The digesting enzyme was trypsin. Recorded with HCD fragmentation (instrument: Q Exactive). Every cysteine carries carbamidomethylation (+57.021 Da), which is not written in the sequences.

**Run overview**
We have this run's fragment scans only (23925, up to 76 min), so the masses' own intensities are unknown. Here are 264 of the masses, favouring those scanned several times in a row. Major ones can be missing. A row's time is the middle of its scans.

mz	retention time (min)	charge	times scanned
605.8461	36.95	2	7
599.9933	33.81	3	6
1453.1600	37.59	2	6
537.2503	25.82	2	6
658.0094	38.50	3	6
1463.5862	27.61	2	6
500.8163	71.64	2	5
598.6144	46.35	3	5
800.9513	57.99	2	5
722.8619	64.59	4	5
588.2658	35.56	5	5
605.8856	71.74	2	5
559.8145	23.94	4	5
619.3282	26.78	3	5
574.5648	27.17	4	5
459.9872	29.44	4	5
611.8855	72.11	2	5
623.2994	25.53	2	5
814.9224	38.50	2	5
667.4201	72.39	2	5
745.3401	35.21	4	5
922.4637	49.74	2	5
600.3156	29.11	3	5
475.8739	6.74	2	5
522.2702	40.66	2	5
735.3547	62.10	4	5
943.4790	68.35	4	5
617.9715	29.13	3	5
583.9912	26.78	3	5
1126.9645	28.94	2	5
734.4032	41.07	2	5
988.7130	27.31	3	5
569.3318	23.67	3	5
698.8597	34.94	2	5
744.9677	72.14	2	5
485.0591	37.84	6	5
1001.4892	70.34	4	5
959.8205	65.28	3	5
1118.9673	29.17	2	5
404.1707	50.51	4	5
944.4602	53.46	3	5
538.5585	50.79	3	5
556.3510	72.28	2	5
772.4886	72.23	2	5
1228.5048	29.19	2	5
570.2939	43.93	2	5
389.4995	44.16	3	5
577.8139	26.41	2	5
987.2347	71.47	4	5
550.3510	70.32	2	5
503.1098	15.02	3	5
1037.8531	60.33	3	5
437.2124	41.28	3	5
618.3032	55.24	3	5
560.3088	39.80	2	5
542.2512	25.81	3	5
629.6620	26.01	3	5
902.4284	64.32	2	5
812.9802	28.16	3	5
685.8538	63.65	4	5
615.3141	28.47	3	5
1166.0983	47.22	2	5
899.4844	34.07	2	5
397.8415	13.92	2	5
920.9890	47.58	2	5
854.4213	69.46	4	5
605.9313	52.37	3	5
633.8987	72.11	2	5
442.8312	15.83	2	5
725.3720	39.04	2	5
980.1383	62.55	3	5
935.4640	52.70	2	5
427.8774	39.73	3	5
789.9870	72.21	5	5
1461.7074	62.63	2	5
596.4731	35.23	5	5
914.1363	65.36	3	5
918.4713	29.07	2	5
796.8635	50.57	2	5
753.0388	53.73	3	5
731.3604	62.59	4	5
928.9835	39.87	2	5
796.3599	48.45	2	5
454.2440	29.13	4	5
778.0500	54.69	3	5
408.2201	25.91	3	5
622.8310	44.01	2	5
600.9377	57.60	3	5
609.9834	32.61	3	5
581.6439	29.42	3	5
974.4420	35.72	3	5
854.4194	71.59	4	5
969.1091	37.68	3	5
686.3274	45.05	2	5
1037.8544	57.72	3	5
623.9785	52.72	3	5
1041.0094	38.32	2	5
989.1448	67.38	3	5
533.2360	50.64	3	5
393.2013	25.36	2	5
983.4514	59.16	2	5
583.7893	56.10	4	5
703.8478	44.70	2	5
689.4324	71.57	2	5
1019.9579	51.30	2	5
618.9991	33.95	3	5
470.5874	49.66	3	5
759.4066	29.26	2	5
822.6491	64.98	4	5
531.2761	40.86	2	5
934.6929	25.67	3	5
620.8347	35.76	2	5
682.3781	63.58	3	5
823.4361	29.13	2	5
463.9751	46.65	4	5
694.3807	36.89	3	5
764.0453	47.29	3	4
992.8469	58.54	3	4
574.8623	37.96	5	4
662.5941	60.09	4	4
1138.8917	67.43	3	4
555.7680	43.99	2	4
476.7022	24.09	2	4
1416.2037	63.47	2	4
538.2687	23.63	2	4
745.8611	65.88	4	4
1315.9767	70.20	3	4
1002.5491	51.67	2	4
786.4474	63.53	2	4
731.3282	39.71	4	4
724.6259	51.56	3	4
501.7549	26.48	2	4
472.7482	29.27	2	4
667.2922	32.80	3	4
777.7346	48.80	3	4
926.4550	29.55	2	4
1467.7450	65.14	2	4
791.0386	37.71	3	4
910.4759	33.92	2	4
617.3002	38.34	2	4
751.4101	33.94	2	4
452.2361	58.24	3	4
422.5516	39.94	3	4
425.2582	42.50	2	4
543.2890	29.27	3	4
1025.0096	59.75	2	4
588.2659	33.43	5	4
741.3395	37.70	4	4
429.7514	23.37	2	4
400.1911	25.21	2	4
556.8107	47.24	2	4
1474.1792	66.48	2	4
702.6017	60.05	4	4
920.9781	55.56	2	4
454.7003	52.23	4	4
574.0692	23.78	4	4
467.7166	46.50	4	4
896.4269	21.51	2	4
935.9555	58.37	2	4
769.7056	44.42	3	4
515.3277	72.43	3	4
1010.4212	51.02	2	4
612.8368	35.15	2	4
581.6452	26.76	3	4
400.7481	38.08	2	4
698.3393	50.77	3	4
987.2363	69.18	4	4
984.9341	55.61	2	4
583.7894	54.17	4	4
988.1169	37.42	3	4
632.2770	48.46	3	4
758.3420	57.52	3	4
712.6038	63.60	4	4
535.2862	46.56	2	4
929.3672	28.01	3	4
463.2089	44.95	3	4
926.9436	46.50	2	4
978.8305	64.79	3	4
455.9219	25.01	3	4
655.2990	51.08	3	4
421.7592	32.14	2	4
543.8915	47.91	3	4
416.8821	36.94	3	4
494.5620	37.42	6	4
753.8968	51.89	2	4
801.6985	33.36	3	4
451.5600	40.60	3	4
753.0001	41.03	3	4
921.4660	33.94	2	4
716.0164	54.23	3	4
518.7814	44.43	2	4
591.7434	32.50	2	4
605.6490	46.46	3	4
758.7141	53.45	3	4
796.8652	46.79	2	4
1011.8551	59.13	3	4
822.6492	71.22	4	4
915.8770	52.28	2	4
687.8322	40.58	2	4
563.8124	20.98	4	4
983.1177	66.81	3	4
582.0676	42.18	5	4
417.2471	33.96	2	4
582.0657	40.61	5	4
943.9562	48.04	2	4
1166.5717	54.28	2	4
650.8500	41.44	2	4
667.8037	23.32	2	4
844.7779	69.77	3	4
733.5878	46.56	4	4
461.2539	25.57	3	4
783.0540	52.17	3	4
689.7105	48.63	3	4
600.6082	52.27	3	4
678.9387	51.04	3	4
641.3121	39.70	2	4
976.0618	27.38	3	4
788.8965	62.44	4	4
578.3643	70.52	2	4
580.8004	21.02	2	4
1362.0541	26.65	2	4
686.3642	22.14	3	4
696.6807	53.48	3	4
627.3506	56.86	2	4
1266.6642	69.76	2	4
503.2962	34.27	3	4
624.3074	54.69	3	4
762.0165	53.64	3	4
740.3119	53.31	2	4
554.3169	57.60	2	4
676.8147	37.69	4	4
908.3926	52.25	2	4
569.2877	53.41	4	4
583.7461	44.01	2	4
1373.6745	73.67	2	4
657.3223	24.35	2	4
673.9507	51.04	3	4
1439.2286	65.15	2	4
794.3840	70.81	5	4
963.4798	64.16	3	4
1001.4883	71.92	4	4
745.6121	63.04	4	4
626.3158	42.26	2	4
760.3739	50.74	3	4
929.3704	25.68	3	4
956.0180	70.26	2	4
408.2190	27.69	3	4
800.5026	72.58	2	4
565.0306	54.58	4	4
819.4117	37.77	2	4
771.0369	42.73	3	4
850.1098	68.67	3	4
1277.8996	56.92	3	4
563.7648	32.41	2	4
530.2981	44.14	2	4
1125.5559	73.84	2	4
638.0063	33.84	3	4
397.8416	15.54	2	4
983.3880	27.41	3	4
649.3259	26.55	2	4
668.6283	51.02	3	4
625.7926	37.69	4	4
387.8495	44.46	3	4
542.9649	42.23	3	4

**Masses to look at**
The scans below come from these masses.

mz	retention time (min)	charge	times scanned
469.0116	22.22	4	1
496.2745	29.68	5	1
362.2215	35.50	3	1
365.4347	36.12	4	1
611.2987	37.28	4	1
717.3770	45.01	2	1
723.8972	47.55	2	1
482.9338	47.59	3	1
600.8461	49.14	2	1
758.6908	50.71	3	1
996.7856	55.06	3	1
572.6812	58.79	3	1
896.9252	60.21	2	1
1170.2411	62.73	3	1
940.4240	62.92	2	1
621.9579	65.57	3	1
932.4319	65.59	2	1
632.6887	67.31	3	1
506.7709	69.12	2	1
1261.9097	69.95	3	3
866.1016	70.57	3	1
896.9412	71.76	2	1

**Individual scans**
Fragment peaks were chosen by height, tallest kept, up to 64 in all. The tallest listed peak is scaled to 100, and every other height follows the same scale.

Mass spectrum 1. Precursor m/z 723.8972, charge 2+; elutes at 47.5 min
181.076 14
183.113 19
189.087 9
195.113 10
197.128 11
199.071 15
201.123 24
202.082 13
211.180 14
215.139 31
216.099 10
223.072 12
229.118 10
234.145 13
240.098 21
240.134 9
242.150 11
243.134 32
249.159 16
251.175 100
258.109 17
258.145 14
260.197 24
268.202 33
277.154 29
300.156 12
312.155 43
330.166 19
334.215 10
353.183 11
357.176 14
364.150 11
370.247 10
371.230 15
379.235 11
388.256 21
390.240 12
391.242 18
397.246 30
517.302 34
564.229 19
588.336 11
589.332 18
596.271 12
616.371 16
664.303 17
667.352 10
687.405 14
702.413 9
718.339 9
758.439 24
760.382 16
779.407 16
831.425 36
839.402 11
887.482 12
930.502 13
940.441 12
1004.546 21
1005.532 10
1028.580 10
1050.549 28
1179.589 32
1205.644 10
Possible identities:
* [Delta:H(2)C(2)]-LKEYEAAVEQLK	very likely, 85%
* none of these	long shot, 15%
Annotated peaks:
internal-AAV: 242.150
b2-NH3: 251.175
y2: 260.197
b2: 268.202
internal-AVE: 300.156
internal-VEQ: 357.176
internal-YEA: 364.150
y3-H2O: 370.247
y3-NH3: 371.230
b3-H2O: 379.235
y3: 388.256
b3: 397.246
y4: 517.302
y5: 616.371
y6: 687.405
y7: 758.439
b6: 760.382
b7: 831.425
y8: 887.482
b8: 930.502
y9: 1050.549
y10: 1179.589

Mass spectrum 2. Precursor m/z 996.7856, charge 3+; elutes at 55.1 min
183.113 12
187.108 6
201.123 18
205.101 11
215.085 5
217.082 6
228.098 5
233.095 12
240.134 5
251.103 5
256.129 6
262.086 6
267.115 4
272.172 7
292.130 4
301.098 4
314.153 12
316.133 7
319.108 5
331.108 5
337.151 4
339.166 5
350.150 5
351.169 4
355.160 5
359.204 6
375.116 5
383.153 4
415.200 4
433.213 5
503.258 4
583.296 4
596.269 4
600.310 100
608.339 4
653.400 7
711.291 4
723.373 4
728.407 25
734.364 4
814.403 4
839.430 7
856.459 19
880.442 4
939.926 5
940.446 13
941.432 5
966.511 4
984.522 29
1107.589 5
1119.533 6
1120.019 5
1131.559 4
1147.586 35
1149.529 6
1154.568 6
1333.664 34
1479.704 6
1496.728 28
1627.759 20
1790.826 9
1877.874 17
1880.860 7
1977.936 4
Possible identities:
* VTMTCSASSSVSYMYWYQQKPGSSPR	near certain, 99%
Annotated peaks:
b2-H2O: 183.113
internal-SV: 187.108
b2: 201.123
internal-TM-CO: 205.101
internal-TM-H2O: 215.085
internal-TM: 233.095
internal-SY: 251.103
internal-TC: 262.086
y2: 272.172
internal-YQ: 292.130
internal-CSA-H2O: 301.098
b3-H2O: 314.153
internal-CSA: 319.108
internal-YW: 350.150
y3: 359.204
b4-H2O: 415.200
b4: 433.213
y5: 503.258
y6: 600.310
y7: 728.407
y8-NH3: 839.430
y8: 856.459
y9-H2O: 966.511
y9: 984.522
y10: 1147.586
y11: 1333.664
y12-NH3: 1479.704
y12: 1496.728
y13: 1627.759
y14: 1790.826
y15: 1877.874

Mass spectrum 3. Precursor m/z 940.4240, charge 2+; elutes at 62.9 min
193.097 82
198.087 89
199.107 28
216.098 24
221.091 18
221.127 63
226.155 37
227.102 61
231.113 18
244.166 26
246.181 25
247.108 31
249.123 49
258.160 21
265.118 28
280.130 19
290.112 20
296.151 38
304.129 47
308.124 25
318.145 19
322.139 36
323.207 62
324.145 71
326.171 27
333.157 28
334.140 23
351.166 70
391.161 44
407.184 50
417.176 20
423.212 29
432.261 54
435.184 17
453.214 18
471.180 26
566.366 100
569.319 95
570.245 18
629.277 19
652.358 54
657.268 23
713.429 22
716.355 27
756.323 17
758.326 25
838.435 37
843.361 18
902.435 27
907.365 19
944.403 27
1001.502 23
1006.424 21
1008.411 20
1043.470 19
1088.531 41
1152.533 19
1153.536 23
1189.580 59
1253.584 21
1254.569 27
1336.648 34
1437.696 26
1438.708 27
Possible identities:
* ASGYTFTSYWM[Oxidation]HWVK	very likely, 90%
Annotated peaks:
b3-H2O: 198.087
b3: 216.098
y2: 246.181
y3: 432.261
y4: 569.319
y5-CH4SO: 652.358
y5: 716.355
y6-CH4SO: 838.435
y6: 902.435
y7-CH4SO: 1001.502
y8-CH4SO: 1088.531
y8: 1152.533
y8 M+1: 1153.536
y9-CH4SO: 1189.580
y9: 1253.584
y10-CH4SO: 1336.648
y11-CH4SO: 1437.696
y11-CH4SO M+1: 1438.708

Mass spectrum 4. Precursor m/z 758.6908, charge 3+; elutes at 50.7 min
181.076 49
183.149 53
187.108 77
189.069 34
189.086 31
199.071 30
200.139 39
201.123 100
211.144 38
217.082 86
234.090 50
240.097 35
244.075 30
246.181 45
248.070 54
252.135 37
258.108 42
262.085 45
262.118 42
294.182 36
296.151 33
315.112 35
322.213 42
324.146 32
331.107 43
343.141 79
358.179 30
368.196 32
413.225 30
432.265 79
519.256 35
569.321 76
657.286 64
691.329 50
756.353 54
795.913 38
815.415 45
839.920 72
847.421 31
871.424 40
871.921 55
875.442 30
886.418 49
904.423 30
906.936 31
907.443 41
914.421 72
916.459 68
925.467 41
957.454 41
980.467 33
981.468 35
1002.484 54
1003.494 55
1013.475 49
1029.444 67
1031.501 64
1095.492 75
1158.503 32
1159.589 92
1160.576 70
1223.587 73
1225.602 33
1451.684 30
Possible identities:
* LSCTASGFNIKDTYM[Oxidation]HWVK	very likely, 90%
Annotated peaks:
b2: 201.123
y2: 246.181
b3-H2O: 343.141
y3: 432.265
y4: 569.321
y6-CH4SO: 815.415
y14++: 871.424
y14++ M+1: 871.921
y15++: 906.936
y15++ M+1: 907.443
y16-CH4SO++: 925.467
y16++: 957.454
y7: 980.467
y7 M+1: 981.468
y8: 1095.492
y9-CH4SO: 1159.589
y9: 1223.587

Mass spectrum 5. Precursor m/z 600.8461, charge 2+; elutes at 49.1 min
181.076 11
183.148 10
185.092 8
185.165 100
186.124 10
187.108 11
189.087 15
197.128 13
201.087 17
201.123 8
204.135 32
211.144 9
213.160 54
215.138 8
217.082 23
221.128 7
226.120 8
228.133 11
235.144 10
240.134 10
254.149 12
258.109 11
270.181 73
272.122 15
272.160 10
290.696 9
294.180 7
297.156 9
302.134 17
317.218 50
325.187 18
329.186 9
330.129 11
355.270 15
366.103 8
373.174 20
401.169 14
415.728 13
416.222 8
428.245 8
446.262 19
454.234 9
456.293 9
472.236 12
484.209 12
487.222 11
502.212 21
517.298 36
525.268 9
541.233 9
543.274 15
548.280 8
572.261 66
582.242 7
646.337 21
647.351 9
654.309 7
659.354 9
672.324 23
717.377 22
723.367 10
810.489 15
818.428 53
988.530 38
Possible identities:
* VLGITAEAEIGK	near certain, 99%
Annotated peaks:
a2: 185.165
y2-H2O: 186.124
y2-NH3: 187.108
internal-IT-H2O: 197.128
internal-AE: 201.087
y2: 204.135
b2: 213.160
internal-IT: 215.138
internal-GIT-H2O: 254.149
b3: 270.181
internal-AEA: 272.122
internal-GIT: 272.160
internal-TAE: 302.134
y3: 317.218
internal-EAE: 330.129
internal-TAEA: 373.174
internal-AEAE: 401.169
y4: 446.262
y5: 517.298
y6: 646.337
y7: 717.377
y8: 818.428
y10: 988.530

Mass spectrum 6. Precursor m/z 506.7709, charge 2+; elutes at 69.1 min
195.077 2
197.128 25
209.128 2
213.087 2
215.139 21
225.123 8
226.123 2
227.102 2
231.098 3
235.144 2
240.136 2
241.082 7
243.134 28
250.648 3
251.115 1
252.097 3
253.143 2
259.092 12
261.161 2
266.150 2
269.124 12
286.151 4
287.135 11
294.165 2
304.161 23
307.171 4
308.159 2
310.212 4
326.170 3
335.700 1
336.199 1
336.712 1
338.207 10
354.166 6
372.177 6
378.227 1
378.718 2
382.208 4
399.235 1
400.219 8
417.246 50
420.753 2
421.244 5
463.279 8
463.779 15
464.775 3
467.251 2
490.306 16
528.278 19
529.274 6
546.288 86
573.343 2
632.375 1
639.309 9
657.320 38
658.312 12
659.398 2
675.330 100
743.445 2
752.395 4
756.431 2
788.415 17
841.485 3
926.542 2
Possible identities:
* [Gln->pyro-Glu]-QLLEELER	near certain, 99%
Annotated peaks:
a2: 197.128
internal-LE-CO: 215.139
b2: 225.123
internal-EE-CO: 231.098
internal-EE-H2O: 241.082
internal-LE: 243.134
internal-EE: 259.092
y2-H2O: 286.151
y2-NH3: 287.135
y2: 304.161
a3: 310.212
b3: 338.207
internal-LEE-H2O: 354.166
internal-LEE: 372.177
y3-H2O: 399.235
y3-NH3: 400.219
y3: 417.246
b4: 467.251
y4-H2O: 528.278
y4: 546.288
y5-H2O: 657.320
y5: 675.330
y6: 788.415

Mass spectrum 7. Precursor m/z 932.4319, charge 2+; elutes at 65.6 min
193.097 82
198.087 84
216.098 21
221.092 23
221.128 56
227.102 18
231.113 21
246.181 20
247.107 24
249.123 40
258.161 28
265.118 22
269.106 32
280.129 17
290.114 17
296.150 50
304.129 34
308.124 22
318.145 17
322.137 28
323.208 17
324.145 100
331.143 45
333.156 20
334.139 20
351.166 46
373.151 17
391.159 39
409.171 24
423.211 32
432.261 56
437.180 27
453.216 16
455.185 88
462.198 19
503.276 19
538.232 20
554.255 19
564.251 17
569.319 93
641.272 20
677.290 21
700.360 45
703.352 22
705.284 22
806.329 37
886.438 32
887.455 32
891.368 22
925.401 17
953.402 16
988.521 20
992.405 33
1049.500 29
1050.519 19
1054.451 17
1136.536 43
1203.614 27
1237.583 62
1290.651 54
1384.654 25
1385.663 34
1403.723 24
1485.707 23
Relative to scan 3, this peptide measures about 15.98 Da lighter. Recurring here: that scan's b3, y2, y3 and y4. Shifted by that mass: that scan's y5 to 700.360, y6 to 886.438, y8 to 1136.536, y9 to 1237.583.
Possible identities:
* ASGYTFTSYWMHWVK	near certain, 99%
Annotated peaks:
b3-H2O: 198.087
b3: 216.098
y2: 246.181
internal-SGY-H2O: 290.114
internal-GYT-H2O: 304.129
internal-SGY: 308.124
internal-GYT: 322.137
internal-SGYT: 409.171
internal-HWV: 423.211
y3: 432.261
internal-SYW: 437.180
internal-WMH: 455.185
b5-H2O: 462.198
internal-TSYW: 538.232
internal-MHWV: 554.255
y4: 569.319
y5: 700.360
y6: 886.438
y7: 1049.500
y8: 1136.536
y9: 1237.583
y10: 1384.654
y10 M+1: 1385.663
y11: 1485.707
Looks chimeric with: AVCMLSNTTAIAEAWAR, 2+, precursor 932.96. Ions: b3 331.143, y4 503.276, y6 703.352, y9 988.521, y11 1203.614, y12 1290.651, y13 1403.723

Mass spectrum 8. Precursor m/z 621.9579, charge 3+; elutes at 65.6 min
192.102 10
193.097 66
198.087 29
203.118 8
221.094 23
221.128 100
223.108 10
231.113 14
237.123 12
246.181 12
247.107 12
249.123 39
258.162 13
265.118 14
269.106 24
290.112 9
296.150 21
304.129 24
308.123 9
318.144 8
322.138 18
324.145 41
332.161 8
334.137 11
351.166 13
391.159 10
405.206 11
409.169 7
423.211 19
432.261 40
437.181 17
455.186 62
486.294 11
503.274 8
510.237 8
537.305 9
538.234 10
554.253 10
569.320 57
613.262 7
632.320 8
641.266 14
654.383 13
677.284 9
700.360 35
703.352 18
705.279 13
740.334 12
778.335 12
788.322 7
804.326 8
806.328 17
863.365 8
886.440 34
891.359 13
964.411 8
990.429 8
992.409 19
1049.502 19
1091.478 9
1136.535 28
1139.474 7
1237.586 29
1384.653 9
The same neutral mass as scan 7, at another charge and at about the same time. Recurring here: that scan's y3, y4, y5, y6, y7, y8, y9 and y10.
Possible identities:
* ASGYTFTSYWMHWVK	near certain, 99%
Annotated peaks:
b3-H2O: 198.087
y2: 246.181
internal-SGY-H2O: 290.112
internal-GYT-H2O: 304.129
internal-SGY: 308.123
internal-GYT: 322.138
internal-SGYT: 409.169
internal-HWV: 423.211
y3: 432.261
internal-SYW: 437.181
internal-WMH: 455.186
internal-TSYW: 538.234
internal-MHWV: 554.253
y4: 569.320
internal-WMHW: 641.266
y5: 700.360
y6: 886.440
y7: 1049.502
y8: 1136.535
y9: 1237.586
y10: 1384.653

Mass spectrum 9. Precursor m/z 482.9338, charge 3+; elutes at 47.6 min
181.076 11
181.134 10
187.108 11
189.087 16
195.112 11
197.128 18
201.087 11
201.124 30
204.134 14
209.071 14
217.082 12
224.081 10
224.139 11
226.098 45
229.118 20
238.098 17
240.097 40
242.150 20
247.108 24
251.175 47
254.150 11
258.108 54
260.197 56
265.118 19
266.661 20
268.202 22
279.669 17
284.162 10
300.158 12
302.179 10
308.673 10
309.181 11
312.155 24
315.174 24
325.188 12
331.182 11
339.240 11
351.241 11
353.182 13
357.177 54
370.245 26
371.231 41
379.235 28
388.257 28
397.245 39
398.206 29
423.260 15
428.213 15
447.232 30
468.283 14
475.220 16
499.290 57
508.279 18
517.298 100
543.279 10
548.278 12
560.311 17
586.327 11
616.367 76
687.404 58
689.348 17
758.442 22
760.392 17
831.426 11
Same neutral mass as scan 1, in a different charge state and at about the same time. Recurring here: scan 1's b6, b7, y2, y3, y4, y5, y6 and y7.
Possible identities:
* [Delta:H(2)C(2)]-LKEYEAAVEQLK	very likely, 85%
* none of these	long shot, 15%
Annotated peaks:
internal-EA: 201.087
internal-VE-CO: 201.124
internal-VE: 229.118
internal-EQ-H2O: 240.097
internal-QL: 242.150
b2-NH3: 251.175
internal-EQ: 258.108
y2: 260.197
b2: 268.202
internal-AVE: 300.158
internal-VEQ: 357.177
y3-H2O: 370.245
y3-NH3: 371.231
b3-H2O: 379.235
y3: 388.257
b3: 397.245
internal-AVEQ: 428.213
y4-H2O: 499.290
y4: 517.298
b4-NH3: 543.279
b4: 560.311
y5: 616.367
y6: 687.404
b5: 689.348
y7: 758.442
b6: 760.392
b7: 831.426

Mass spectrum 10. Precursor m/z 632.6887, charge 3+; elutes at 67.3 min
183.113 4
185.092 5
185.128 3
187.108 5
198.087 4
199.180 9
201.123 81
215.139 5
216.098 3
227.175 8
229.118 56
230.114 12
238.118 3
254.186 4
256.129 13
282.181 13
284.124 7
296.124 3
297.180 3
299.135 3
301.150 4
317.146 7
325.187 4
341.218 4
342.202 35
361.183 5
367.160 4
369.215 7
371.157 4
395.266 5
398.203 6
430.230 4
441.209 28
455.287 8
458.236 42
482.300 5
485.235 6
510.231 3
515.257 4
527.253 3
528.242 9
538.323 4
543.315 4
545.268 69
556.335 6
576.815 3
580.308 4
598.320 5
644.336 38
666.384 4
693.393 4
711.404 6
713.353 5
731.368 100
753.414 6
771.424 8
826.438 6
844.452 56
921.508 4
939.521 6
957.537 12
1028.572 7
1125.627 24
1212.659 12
Possible identities:
* DILLTQSPAILSVSPGER	near certain, 99%
Annotated peaks:
internal-SP: 185.092
internal-AI: 185.128
internal-SV: 187.108
internal-QS-H2O: 198.087
internal-IL-CO: 199.180
a2: 201.123
internal-LT: 215.139
internal-QS: 216.098
internal-IL: 227.175
b2: 229.118
internal-TQ: 230.114
internal-SPA-H2O: 238.118
internal-SPA: 256.129
internal-PAI: 282.181
internal-PGE: 284.124
internal-TQS-H2O: 299.135
internal-TQS: 317.146
b3: 342.202
y3: 361.183
internal-SPAI: 369.215
internal-SPGE: 371.157
internal-PAIL: 395.266
internal-LTQS: 430.230
y4-NH3: 441.209
b4: 455.287
y4: 458.236
internal-PAILS: 482.300
y5-H2O: 527.253
y5-NH3: 528.242
b5-H2O: 538.323
y5: 545.268
b5: 556.335
y12-NH3++: 598.320
y6: 644.336
b6-H2O: 666.384
y7-H2O: 713.353
y7: 731.368
b7-H2O: 753.414
b7: 771.424
y8-H2O: 826.438
y8: 844.452
b9-H2O: 921.508
b9: 939.521
y9: 957.537
y10: 1028.572
y11: 1125.627
y12: 1212.659

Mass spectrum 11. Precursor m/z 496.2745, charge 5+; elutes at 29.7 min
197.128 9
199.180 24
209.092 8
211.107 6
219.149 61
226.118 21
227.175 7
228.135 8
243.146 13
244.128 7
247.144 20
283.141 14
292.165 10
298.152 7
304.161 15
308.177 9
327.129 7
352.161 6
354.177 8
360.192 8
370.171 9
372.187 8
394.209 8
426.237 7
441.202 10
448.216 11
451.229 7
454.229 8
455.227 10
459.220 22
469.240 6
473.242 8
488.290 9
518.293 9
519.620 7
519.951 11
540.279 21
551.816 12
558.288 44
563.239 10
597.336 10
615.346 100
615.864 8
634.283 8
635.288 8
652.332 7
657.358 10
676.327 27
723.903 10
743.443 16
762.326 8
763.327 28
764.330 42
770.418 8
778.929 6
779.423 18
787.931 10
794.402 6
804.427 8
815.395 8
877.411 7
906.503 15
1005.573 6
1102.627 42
Possible identities:
* NKESVVFVQTDKPVYKPGQSVK	near certain, 99%
Annotated peaks:
internal-PV: 197.128
internal-VF-CO: 219.149
b2-NH3: 226.118
internal-VQ: 228.135
b2: 243.146
internal-DK: 244.128
internal-VF: 247.144
internal-PGQ: 283.141
internal-YK: 292.165
y6++: 308.177
b3-H2O: 354.177
internal-PVY: 360.192
internal-PGQS: 370.171
b3: 372.187
b4: 459.220
internal-PGQSV: 469.240
internal-KPVY: 488.290
y5: 518.293
b5-H2O: 540.279
y10++: 551.816
b5: 558.288
y6-H2O: 597.336
y6: 615.346
y11++: 615.864
b6: 657.358
y13++: 723.903
y7: 743.443
y14-H2O++: 778.929
y14-NH3++: 779.423
y14++: 787.931
b7: 804.427
y8: 906.503
y9: 1005.573
y10: 1102.627

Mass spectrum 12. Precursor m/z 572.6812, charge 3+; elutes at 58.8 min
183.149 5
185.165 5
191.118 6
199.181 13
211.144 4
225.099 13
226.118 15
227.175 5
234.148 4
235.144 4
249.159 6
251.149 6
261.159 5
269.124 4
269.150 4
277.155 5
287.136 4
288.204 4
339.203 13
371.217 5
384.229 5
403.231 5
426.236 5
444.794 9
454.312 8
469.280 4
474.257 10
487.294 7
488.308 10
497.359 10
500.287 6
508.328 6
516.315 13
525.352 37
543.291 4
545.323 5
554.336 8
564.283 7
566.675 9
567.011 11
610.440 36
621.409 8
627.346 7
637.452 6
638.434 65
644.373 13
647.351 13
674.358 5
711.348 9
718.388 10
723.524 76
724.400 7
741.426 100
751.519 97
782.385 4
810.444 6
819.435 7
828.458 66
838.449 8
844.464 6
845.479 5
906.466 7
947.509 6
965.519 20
Possible identities:
* RLLAALLHSPQLVER	near certain, 99%
Annotated peaks:
internal-LL-CO: 199.181
internal-HS: 225.099
internal-PQ: 226.118
internal-LL: 227.175
internal-LH: 251.149
y2-NH3: 287.136
internal-PQL: 339.203
y6++: 371.217
y3: 403.231
internal-SPQL: 426.236
b8++: 444.794
b4: 454.312
y8-H2O++: 474.257
b9++: 488.308
a5: 497.359
b5-NH3: 508.328
y4: 516.315
b5: 525.352
parent-H2O+++: 566.675
parent-NH3+++: 567.011
a6: 610.440
b6-NH3: 621.409
y5-NH3: 627.346
b6: 638.434
y5: 644.373
a7: 723.524
y6-NH3: 724.400
y6: 741.426
b7: 751.519
y7-H2O: 810.444
y7: 828.458
y8-H2O: 947.509
y8: 965.519

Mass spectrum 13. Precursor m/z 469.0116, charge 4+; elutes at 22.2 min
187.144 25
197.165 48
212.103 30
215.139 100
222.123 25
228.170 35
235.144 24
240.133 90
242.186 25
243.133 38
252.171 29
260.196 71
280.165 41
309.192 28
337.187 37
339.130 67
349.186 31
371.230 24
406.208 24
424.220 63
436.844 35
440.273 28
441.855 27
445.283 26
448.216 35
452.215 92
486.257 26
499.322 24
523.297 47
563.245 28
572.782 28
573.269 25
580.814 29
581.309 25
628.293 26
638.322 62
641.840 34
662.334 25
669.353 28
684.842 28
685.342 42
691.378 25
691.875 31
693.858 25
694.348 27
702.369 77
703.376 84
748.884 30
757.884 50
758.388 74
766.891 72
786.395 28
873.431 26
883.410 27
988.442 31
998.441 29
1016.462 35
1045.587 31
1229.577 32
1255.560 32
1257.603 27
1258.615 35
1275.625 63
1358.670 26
Possible identities:
* VKIEKDDSVRPNMTLK	near certain, 99%
Annotated peaks:
b2: 228.170
y2-H2O: 242.186
y2: 260.196
internal-KIE: 371.230
b7-NH3++: 406.208
internal-IEKD: 486.257
internal-KIEK: 499.322
y9++: 523.297
y10++: 580.814
y11++: 638.322
b12++: 691.378
b12++ M+1: 691.875
y12-NH3++: 693.858
y12++: 702.369
y6: 703.376
y13-H2O++: 757.884
y13-NH3++: 758.388
y13++: 766.891
y9: 1045.587
y11-H2O: 1257.603
y11-NH3: 1258.615
y11: 1275.625

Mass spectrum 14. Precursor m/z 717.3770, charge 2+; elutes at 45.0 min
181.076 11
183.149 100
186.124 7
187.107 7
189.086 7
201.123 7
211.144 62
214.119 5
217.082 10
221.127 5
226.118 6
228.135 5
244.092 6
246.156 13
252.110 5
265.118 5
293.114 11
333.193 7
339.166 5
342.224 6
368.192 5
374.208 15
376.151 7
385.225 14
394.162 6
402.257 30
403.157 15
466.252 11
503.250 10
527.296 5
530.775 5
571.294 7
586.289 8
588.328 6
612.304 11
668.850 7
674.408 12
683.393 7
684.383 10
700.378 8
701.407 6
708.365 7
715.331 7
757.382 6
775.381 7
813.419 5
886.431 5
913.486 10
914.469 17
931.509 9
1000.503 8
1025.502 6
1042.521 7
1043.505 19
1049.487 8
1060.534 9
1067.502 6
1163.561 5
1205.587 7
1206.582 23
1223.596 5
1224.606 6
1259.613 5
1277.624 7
Possible identities:
* [Delta:H(2)C(2)]-ALYETELADARR	very likely, 90%
Annotated peaks:
a2: 183.149
b2: 211.144
internal-YE-CO: 265.118
internal-YE: 293.114
b3: 374.208
internal-YET-H2O: 376.151
y3-NH3: 385.225
internal-YET: 394.162
y3: 402.257
y8++: 466.252
b4: 503.250
y9++: 530.775
y5-NH3: 571.294
b5-H2O: 586.289
y5: 588.328
y10++: 612.304
y11++: 668.850
y6-H2O: 683.393
y6-NH3: 684.383
y6: 701.407
parent-H2O++: 708.365
b6-H2O: 715.331
y7-NH3: 813.419
y8-H2O: 913.486
y8-NH3: 914.469
y8: 931.509
y9-H2O: 1042.521
y9-NH3: 1043.505
y9: 1060.534
y10-H2O: 1205.587
y10-NH3: 1206.582
y10: 1223.596
y10 M+1: 1224.606
b11: 1259.613

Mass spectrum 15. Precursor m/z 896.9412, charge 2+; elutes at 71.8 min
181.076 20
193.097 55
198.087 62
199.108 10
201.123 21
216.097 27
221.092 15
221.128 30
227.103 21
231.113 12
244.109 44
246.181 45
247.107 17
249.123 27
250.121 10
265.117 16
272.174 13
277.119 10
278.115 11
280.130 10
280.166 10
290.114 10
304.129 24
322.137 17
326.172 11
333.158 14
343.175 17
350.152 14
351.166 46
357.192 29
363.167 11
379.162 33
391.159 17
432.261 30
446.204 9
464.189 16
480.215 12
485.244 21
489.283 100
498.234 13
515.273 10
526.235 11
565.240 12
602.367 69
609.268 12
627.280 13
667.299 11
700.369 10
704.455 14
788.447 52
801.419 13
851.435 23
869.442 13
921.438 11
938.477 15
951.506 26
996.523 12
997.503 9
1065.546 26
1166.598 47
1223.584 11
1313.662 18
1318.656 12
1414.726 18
Possible identities:
* ASGYTFTNYWLGWVK	near certain, 99%
Annotated peaks:
internal-GY-CO: 193.097
b3-H2O: 198.087
b3: 216.097
internal-GY: 221.092
internal-TF-CO: 221.128
internal-TF-H2O: 231.113
internal-GW: 244.109
y2: 246.181
internal-YT-H2O: 247.107
internal-TF: 249.123
internal-NY-CO: 250.121
internal-YT: 265.117
internal-NY: 278.115
internal-GWV: 343.175
internal-YW: 350.152
a4: 351.166
internal-WLG: 357.192
internal-FTN: 363.167
b4: 379.162
y3: 432.261
b5: 480.215
y4: 489.283
internal-TNYW: 565.240
y5: 602.367
b6-H2O: 609.268
b6: 627.280
y6: 788.447
y7: 951.506
y8: 1065.546
y9: 1166.598
y10: 1313.662
y11: 1414.726

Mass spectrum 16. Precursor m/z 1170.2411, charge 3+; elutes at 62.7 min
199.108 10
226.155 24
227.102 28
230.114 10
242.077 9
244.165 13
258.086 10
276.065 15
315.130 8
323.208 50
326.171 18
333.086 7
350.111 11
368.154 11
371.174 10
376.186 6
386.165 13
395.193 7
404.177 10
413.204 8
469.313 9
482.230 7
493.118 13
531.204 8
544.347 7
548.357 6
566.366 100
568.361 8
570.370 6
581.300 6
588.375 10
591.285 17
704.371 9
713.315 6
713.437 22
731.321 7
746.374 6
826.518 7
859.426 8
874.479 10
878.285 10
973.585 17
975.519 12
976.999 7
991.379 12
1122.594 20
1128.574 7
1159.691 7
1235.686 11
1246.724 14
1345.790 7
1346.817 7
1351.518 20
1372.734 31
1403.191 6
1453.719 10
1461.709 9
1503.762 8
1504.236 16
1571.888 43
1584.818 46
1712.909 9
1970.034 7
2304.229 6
Possible identities:
* SSTGAVTTSNYANWVQEKPDHLFTGLIGGTSNR	very likely, 90%
Annotated peaks:
internal-TGA: 230.114
b4-H2O: 315.130
a5: 376.186
b5-H2O: 386.165
b5: 404.177
y6: 591.285
y7: 704.371
y9: 874.479
y10: 975.519
y18-NH3++: 976.999
y11: 1122.594
y12: 1235.686
y13: 1372.734
b26++: 1403.191
y27++: 1503.762
y15: 1584.818
y16: 1712.909
y18: 1970.034

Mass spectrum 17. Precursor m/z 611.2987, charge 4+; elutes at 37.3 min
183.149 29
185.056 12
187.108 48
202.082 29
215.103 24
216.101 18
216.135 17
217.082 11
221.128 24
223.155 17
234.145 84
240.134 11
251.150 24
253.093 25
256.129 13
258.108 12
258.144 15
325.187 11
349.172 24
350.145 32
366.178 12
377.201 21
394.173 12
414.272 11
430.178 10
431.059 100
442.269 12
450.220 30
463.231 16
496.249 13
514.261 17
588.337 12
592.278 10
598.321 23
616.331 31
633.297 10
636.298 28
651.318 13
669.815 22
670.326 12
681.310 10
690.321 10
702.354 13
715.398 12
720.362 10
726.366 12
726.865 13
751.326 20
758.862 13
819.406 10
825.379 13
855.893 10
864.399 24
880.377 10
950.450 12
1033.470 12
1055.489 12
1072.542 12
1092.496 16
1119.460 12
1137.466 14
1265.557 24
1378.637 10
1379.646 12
Possible identities:
* KVDVSSVPDHLKEQEDWTDSK	near certain, 99%
Annotated peaks:
y2-H2O: 216.135
y2: 234.145
b3-H2O: 325.187
y3: 349.172
internal-PDH: 350.145
internal-DHL: 366.178
a4: 414.272
b4: 442.269
y4: 450.220
internal-PDHL: 463.231
a6: 588.337
b6-H2O: 598.321
b6: 616.331
y5: 636.298
y11-NH3++: 681.310
b7: 715.398
y6: 751.326
y14-NH3++: 855.893
y14++: 864.399
y7: 880.377
y9-H2O: 1119.460
y9: 1137.466
y10: 1265.557
y11: 1378.637
y11 M+1: 1379.646

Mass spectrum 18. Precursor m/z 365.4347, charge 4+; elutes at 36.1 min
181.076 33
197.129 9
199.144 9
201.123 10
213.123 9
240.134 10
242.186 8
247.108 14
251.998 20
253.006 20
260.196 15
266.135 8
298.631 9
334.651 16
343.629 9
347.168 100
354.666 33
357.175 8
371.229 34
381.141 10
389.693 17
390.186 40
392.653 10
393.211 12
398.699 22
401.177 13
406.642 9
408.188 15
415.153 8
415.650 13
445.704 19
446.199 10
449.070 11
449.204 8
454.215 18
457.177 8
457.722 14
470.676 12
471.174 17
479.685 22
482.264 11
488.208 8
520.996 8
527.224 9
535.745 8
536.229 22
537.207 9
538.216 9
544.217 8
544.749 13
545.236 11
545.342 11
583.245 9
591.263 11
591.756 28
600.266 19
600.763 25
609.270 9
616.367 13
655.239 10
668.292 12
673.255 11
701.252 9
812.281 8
Possible identities: none found

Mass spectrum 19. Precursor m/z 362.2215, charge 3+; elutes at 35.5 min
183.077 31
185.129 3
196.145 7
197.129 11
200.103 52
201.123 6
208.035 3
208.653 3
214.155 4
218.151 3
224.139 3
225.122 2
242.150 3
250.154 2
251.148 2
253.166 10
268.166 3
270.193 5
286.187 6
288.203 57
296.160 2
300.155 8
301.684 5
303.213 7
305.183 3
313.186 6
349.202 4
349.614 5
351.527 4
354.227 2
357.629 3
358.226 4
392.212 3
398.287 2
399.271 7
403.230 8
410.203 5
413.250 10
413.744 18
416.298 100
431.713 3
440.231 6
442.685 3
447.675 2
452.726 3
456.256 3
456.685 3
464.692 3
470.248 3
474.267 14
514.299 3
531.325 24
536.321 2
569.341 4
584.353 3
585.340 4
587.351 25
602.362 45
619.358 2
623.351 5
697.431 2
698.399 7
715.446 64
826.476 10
Possible identities:
* AQAVLADRIK	toss-up, 55%
* AQAVLDARIK	long shot, 5%
* none of these	toss-up, 40%
The peaks leave doubt about the order of one residue pair.
Annotated peaks under the best match:
b2-NH3: 183.077
internal-LA: 185.129
b2: 200.103
y3++: 208.653
internal-RI: 270.193
internal-LAD: 300.155
y5++: 301.684
y6++: 358.226
y3-H2O: 398.287
y3-NH3: 399.271
y3: 416.298
internal-LADR: 456.256
y4-NH3: 514.299
y4: 531.325
b6-H2O: 536.321
y5-H2O: 584.353
y5-NH3: 585.340
y5: 602.362
y6-H2O: 697.431
y6: 715.446

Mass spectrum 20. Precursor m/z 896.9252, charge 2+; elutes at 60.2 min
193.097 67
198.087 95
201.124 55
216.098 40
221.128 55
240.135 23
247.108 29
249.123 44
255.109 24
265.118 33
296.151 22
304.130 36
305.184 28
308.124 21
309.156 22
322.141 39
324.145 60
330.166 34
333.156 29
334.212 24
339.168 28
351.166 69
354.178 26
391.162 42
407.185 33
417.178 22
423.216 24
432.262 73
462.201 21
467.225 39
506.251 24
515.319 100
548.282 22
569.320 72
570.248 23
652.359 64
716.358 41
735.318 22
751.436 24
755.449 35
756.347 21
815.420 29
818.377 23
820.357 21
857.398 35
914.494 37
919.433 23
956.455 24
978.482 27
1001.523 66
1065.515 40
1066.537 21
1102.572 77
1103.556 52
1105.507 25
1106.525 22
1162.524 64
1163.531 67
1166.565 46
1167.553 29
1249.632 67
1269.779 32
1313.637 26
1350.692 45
Possible identities:
* ASGYTFTSYVM[Oxidation]HWVK	near certain, 99%
Annotated peaks:
b3-H2O: 198.087
b3: 216.098
internal-GYT-H2O: 304.130
internal-SGY: 308.124
internal-GYT: 322.141
internal-HWV: 423.216
y3: 432.262
b5-H2O: 462.201
y4: 569.320
internal-VM[Oxidation]HW: 570.248
y5-CH4SO: 652.359
y5: 716.358
y6: 815.420
y7: 978.482
y8-CH4SO: 1001.523
y8: 1065.515
y9-CH4SO: 1102.572
y9: 1166.565
y10-CH4SO: 1249.632
y10: 1313.637

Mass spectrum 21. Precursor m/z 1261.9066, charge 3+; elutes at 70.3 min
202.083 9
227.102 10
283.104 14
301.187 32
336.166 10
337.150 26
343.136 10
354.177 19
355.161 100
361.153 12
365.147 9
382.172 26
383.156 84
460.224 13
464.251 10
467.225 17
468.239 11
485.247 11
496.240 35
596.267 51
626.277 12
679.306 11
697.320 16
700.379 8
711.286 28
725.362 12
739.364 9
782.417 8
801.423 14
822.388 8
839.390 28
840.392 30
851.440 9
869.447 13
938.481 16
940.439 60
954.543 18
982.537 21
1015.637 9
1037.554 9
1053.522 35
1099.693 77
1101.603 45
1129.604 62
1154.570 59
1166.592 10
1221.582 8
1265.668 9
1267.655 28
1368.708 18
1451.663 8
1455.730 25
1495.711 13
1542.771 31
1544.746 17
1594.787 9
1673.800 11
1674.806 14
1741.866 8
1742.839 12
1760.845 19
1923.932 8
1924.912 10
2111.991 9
Possible identities: not identified

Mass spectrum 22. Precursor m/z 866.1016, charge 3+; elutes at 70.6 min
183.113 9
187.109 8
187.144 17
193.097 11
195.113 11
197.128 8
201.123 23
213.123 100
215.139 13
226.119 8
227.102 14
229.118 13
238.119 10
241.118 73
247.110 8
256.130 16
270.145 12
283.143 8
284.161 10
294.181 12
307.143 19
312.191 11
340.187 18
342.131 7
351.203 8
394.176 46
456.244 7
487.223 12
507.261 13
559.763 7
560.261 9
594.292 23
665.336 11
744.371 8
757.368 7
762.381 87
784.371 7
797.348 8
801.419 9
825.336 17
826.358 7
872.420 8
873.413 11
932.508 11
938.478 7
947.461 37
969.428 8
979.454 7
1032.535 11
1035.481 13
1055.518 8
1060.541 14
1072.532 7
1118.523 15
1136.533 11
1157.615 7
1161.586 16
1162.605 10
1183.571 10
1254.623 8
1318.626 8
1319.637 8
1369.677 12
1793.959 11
Possible identities:
* DIELTQSPLTLSVTIGQPASISCK and a calcium ion in place of two protons (+37.947 Da), position not fixed by the fragments	very likely, 90%
Annotated peaks:
a2: 201.123
b2: 229.118
internal-PAS-H2O: 238.119
internal-PAS: 256.130
internal-GQP: 283.143
internal-PLT-H2O: 294.181
y2: 307.143
internal-PLT: 312.191
y3: 394.176
internal-PASIS: 456.244
y4: 507.261
y5: 594.292
y6: 665.336
y7-H2O: 744.371
y7: 762.381
b7: 825.336
y8-H2O: 872.420
y8-NH3: 873.413
y9: 947.461
b9: 1035.481
y10: 1060.541
b10-H2O: 1118.523
b10: 1136.533
y11: 1161.586
b12-H2O: 1318.626
b12-H2O M+1: 1319.637

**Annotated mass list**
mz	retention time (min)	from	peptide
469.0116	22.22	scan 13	VKIEKDDSVRPNMTLK
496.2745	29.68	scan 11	NKESVVFVQTDKPVYKPGQSVK
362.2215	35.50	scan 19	AQAVLADRIK (uncertain)
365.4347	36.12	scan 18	not assigned
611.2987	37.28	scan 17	KVDVSSVPDHLKEQEDWTDSK
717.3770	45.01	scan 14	[Delta:H(2)C(2)]-ALYETELADARR
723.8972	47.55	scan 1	[Delta:H(2)C(2)]-LKEYEAAVEQLK
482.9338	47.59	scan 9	[Delta:H(2)C(2)]-LKEYEAAVEQLK
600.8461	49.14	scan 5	VLGITAEAEIGK
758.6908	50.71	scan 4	LSCTASGFNIKDTYM[Oxidation]HWVK
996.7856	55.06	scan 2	VTMTCSASSSVSYMYWYQQKPGSSPR
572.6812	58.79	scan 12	RLLAALLHSPQLVER
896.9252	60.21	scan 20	ASGYTFTSYVM[Oxidation]HWVK
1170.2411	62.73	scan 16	SSTGAVTTSNYANWVQEKPDHLFTGLIGGTSNR
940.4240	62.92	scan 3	ASGYTFTSYWM[Oxidation]HWVK
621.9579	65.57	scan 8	ASGYTFTSYWMHWVK
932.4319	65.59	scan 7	ASGYTFTSYWMHWVK
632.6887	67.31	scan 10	DILLTQSPAILSVSPGER
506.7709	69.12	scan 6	[Gln->pyro-Glu]-QLLEELER
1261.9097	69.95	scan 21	not assigned
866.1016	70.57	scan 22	DIELTQSPLTLSVTIGQPASISCK plus a calcium ion in place of two protons (+37.947 Da), site not determined
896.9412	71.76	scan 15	ASGYTFTNYWLGWVK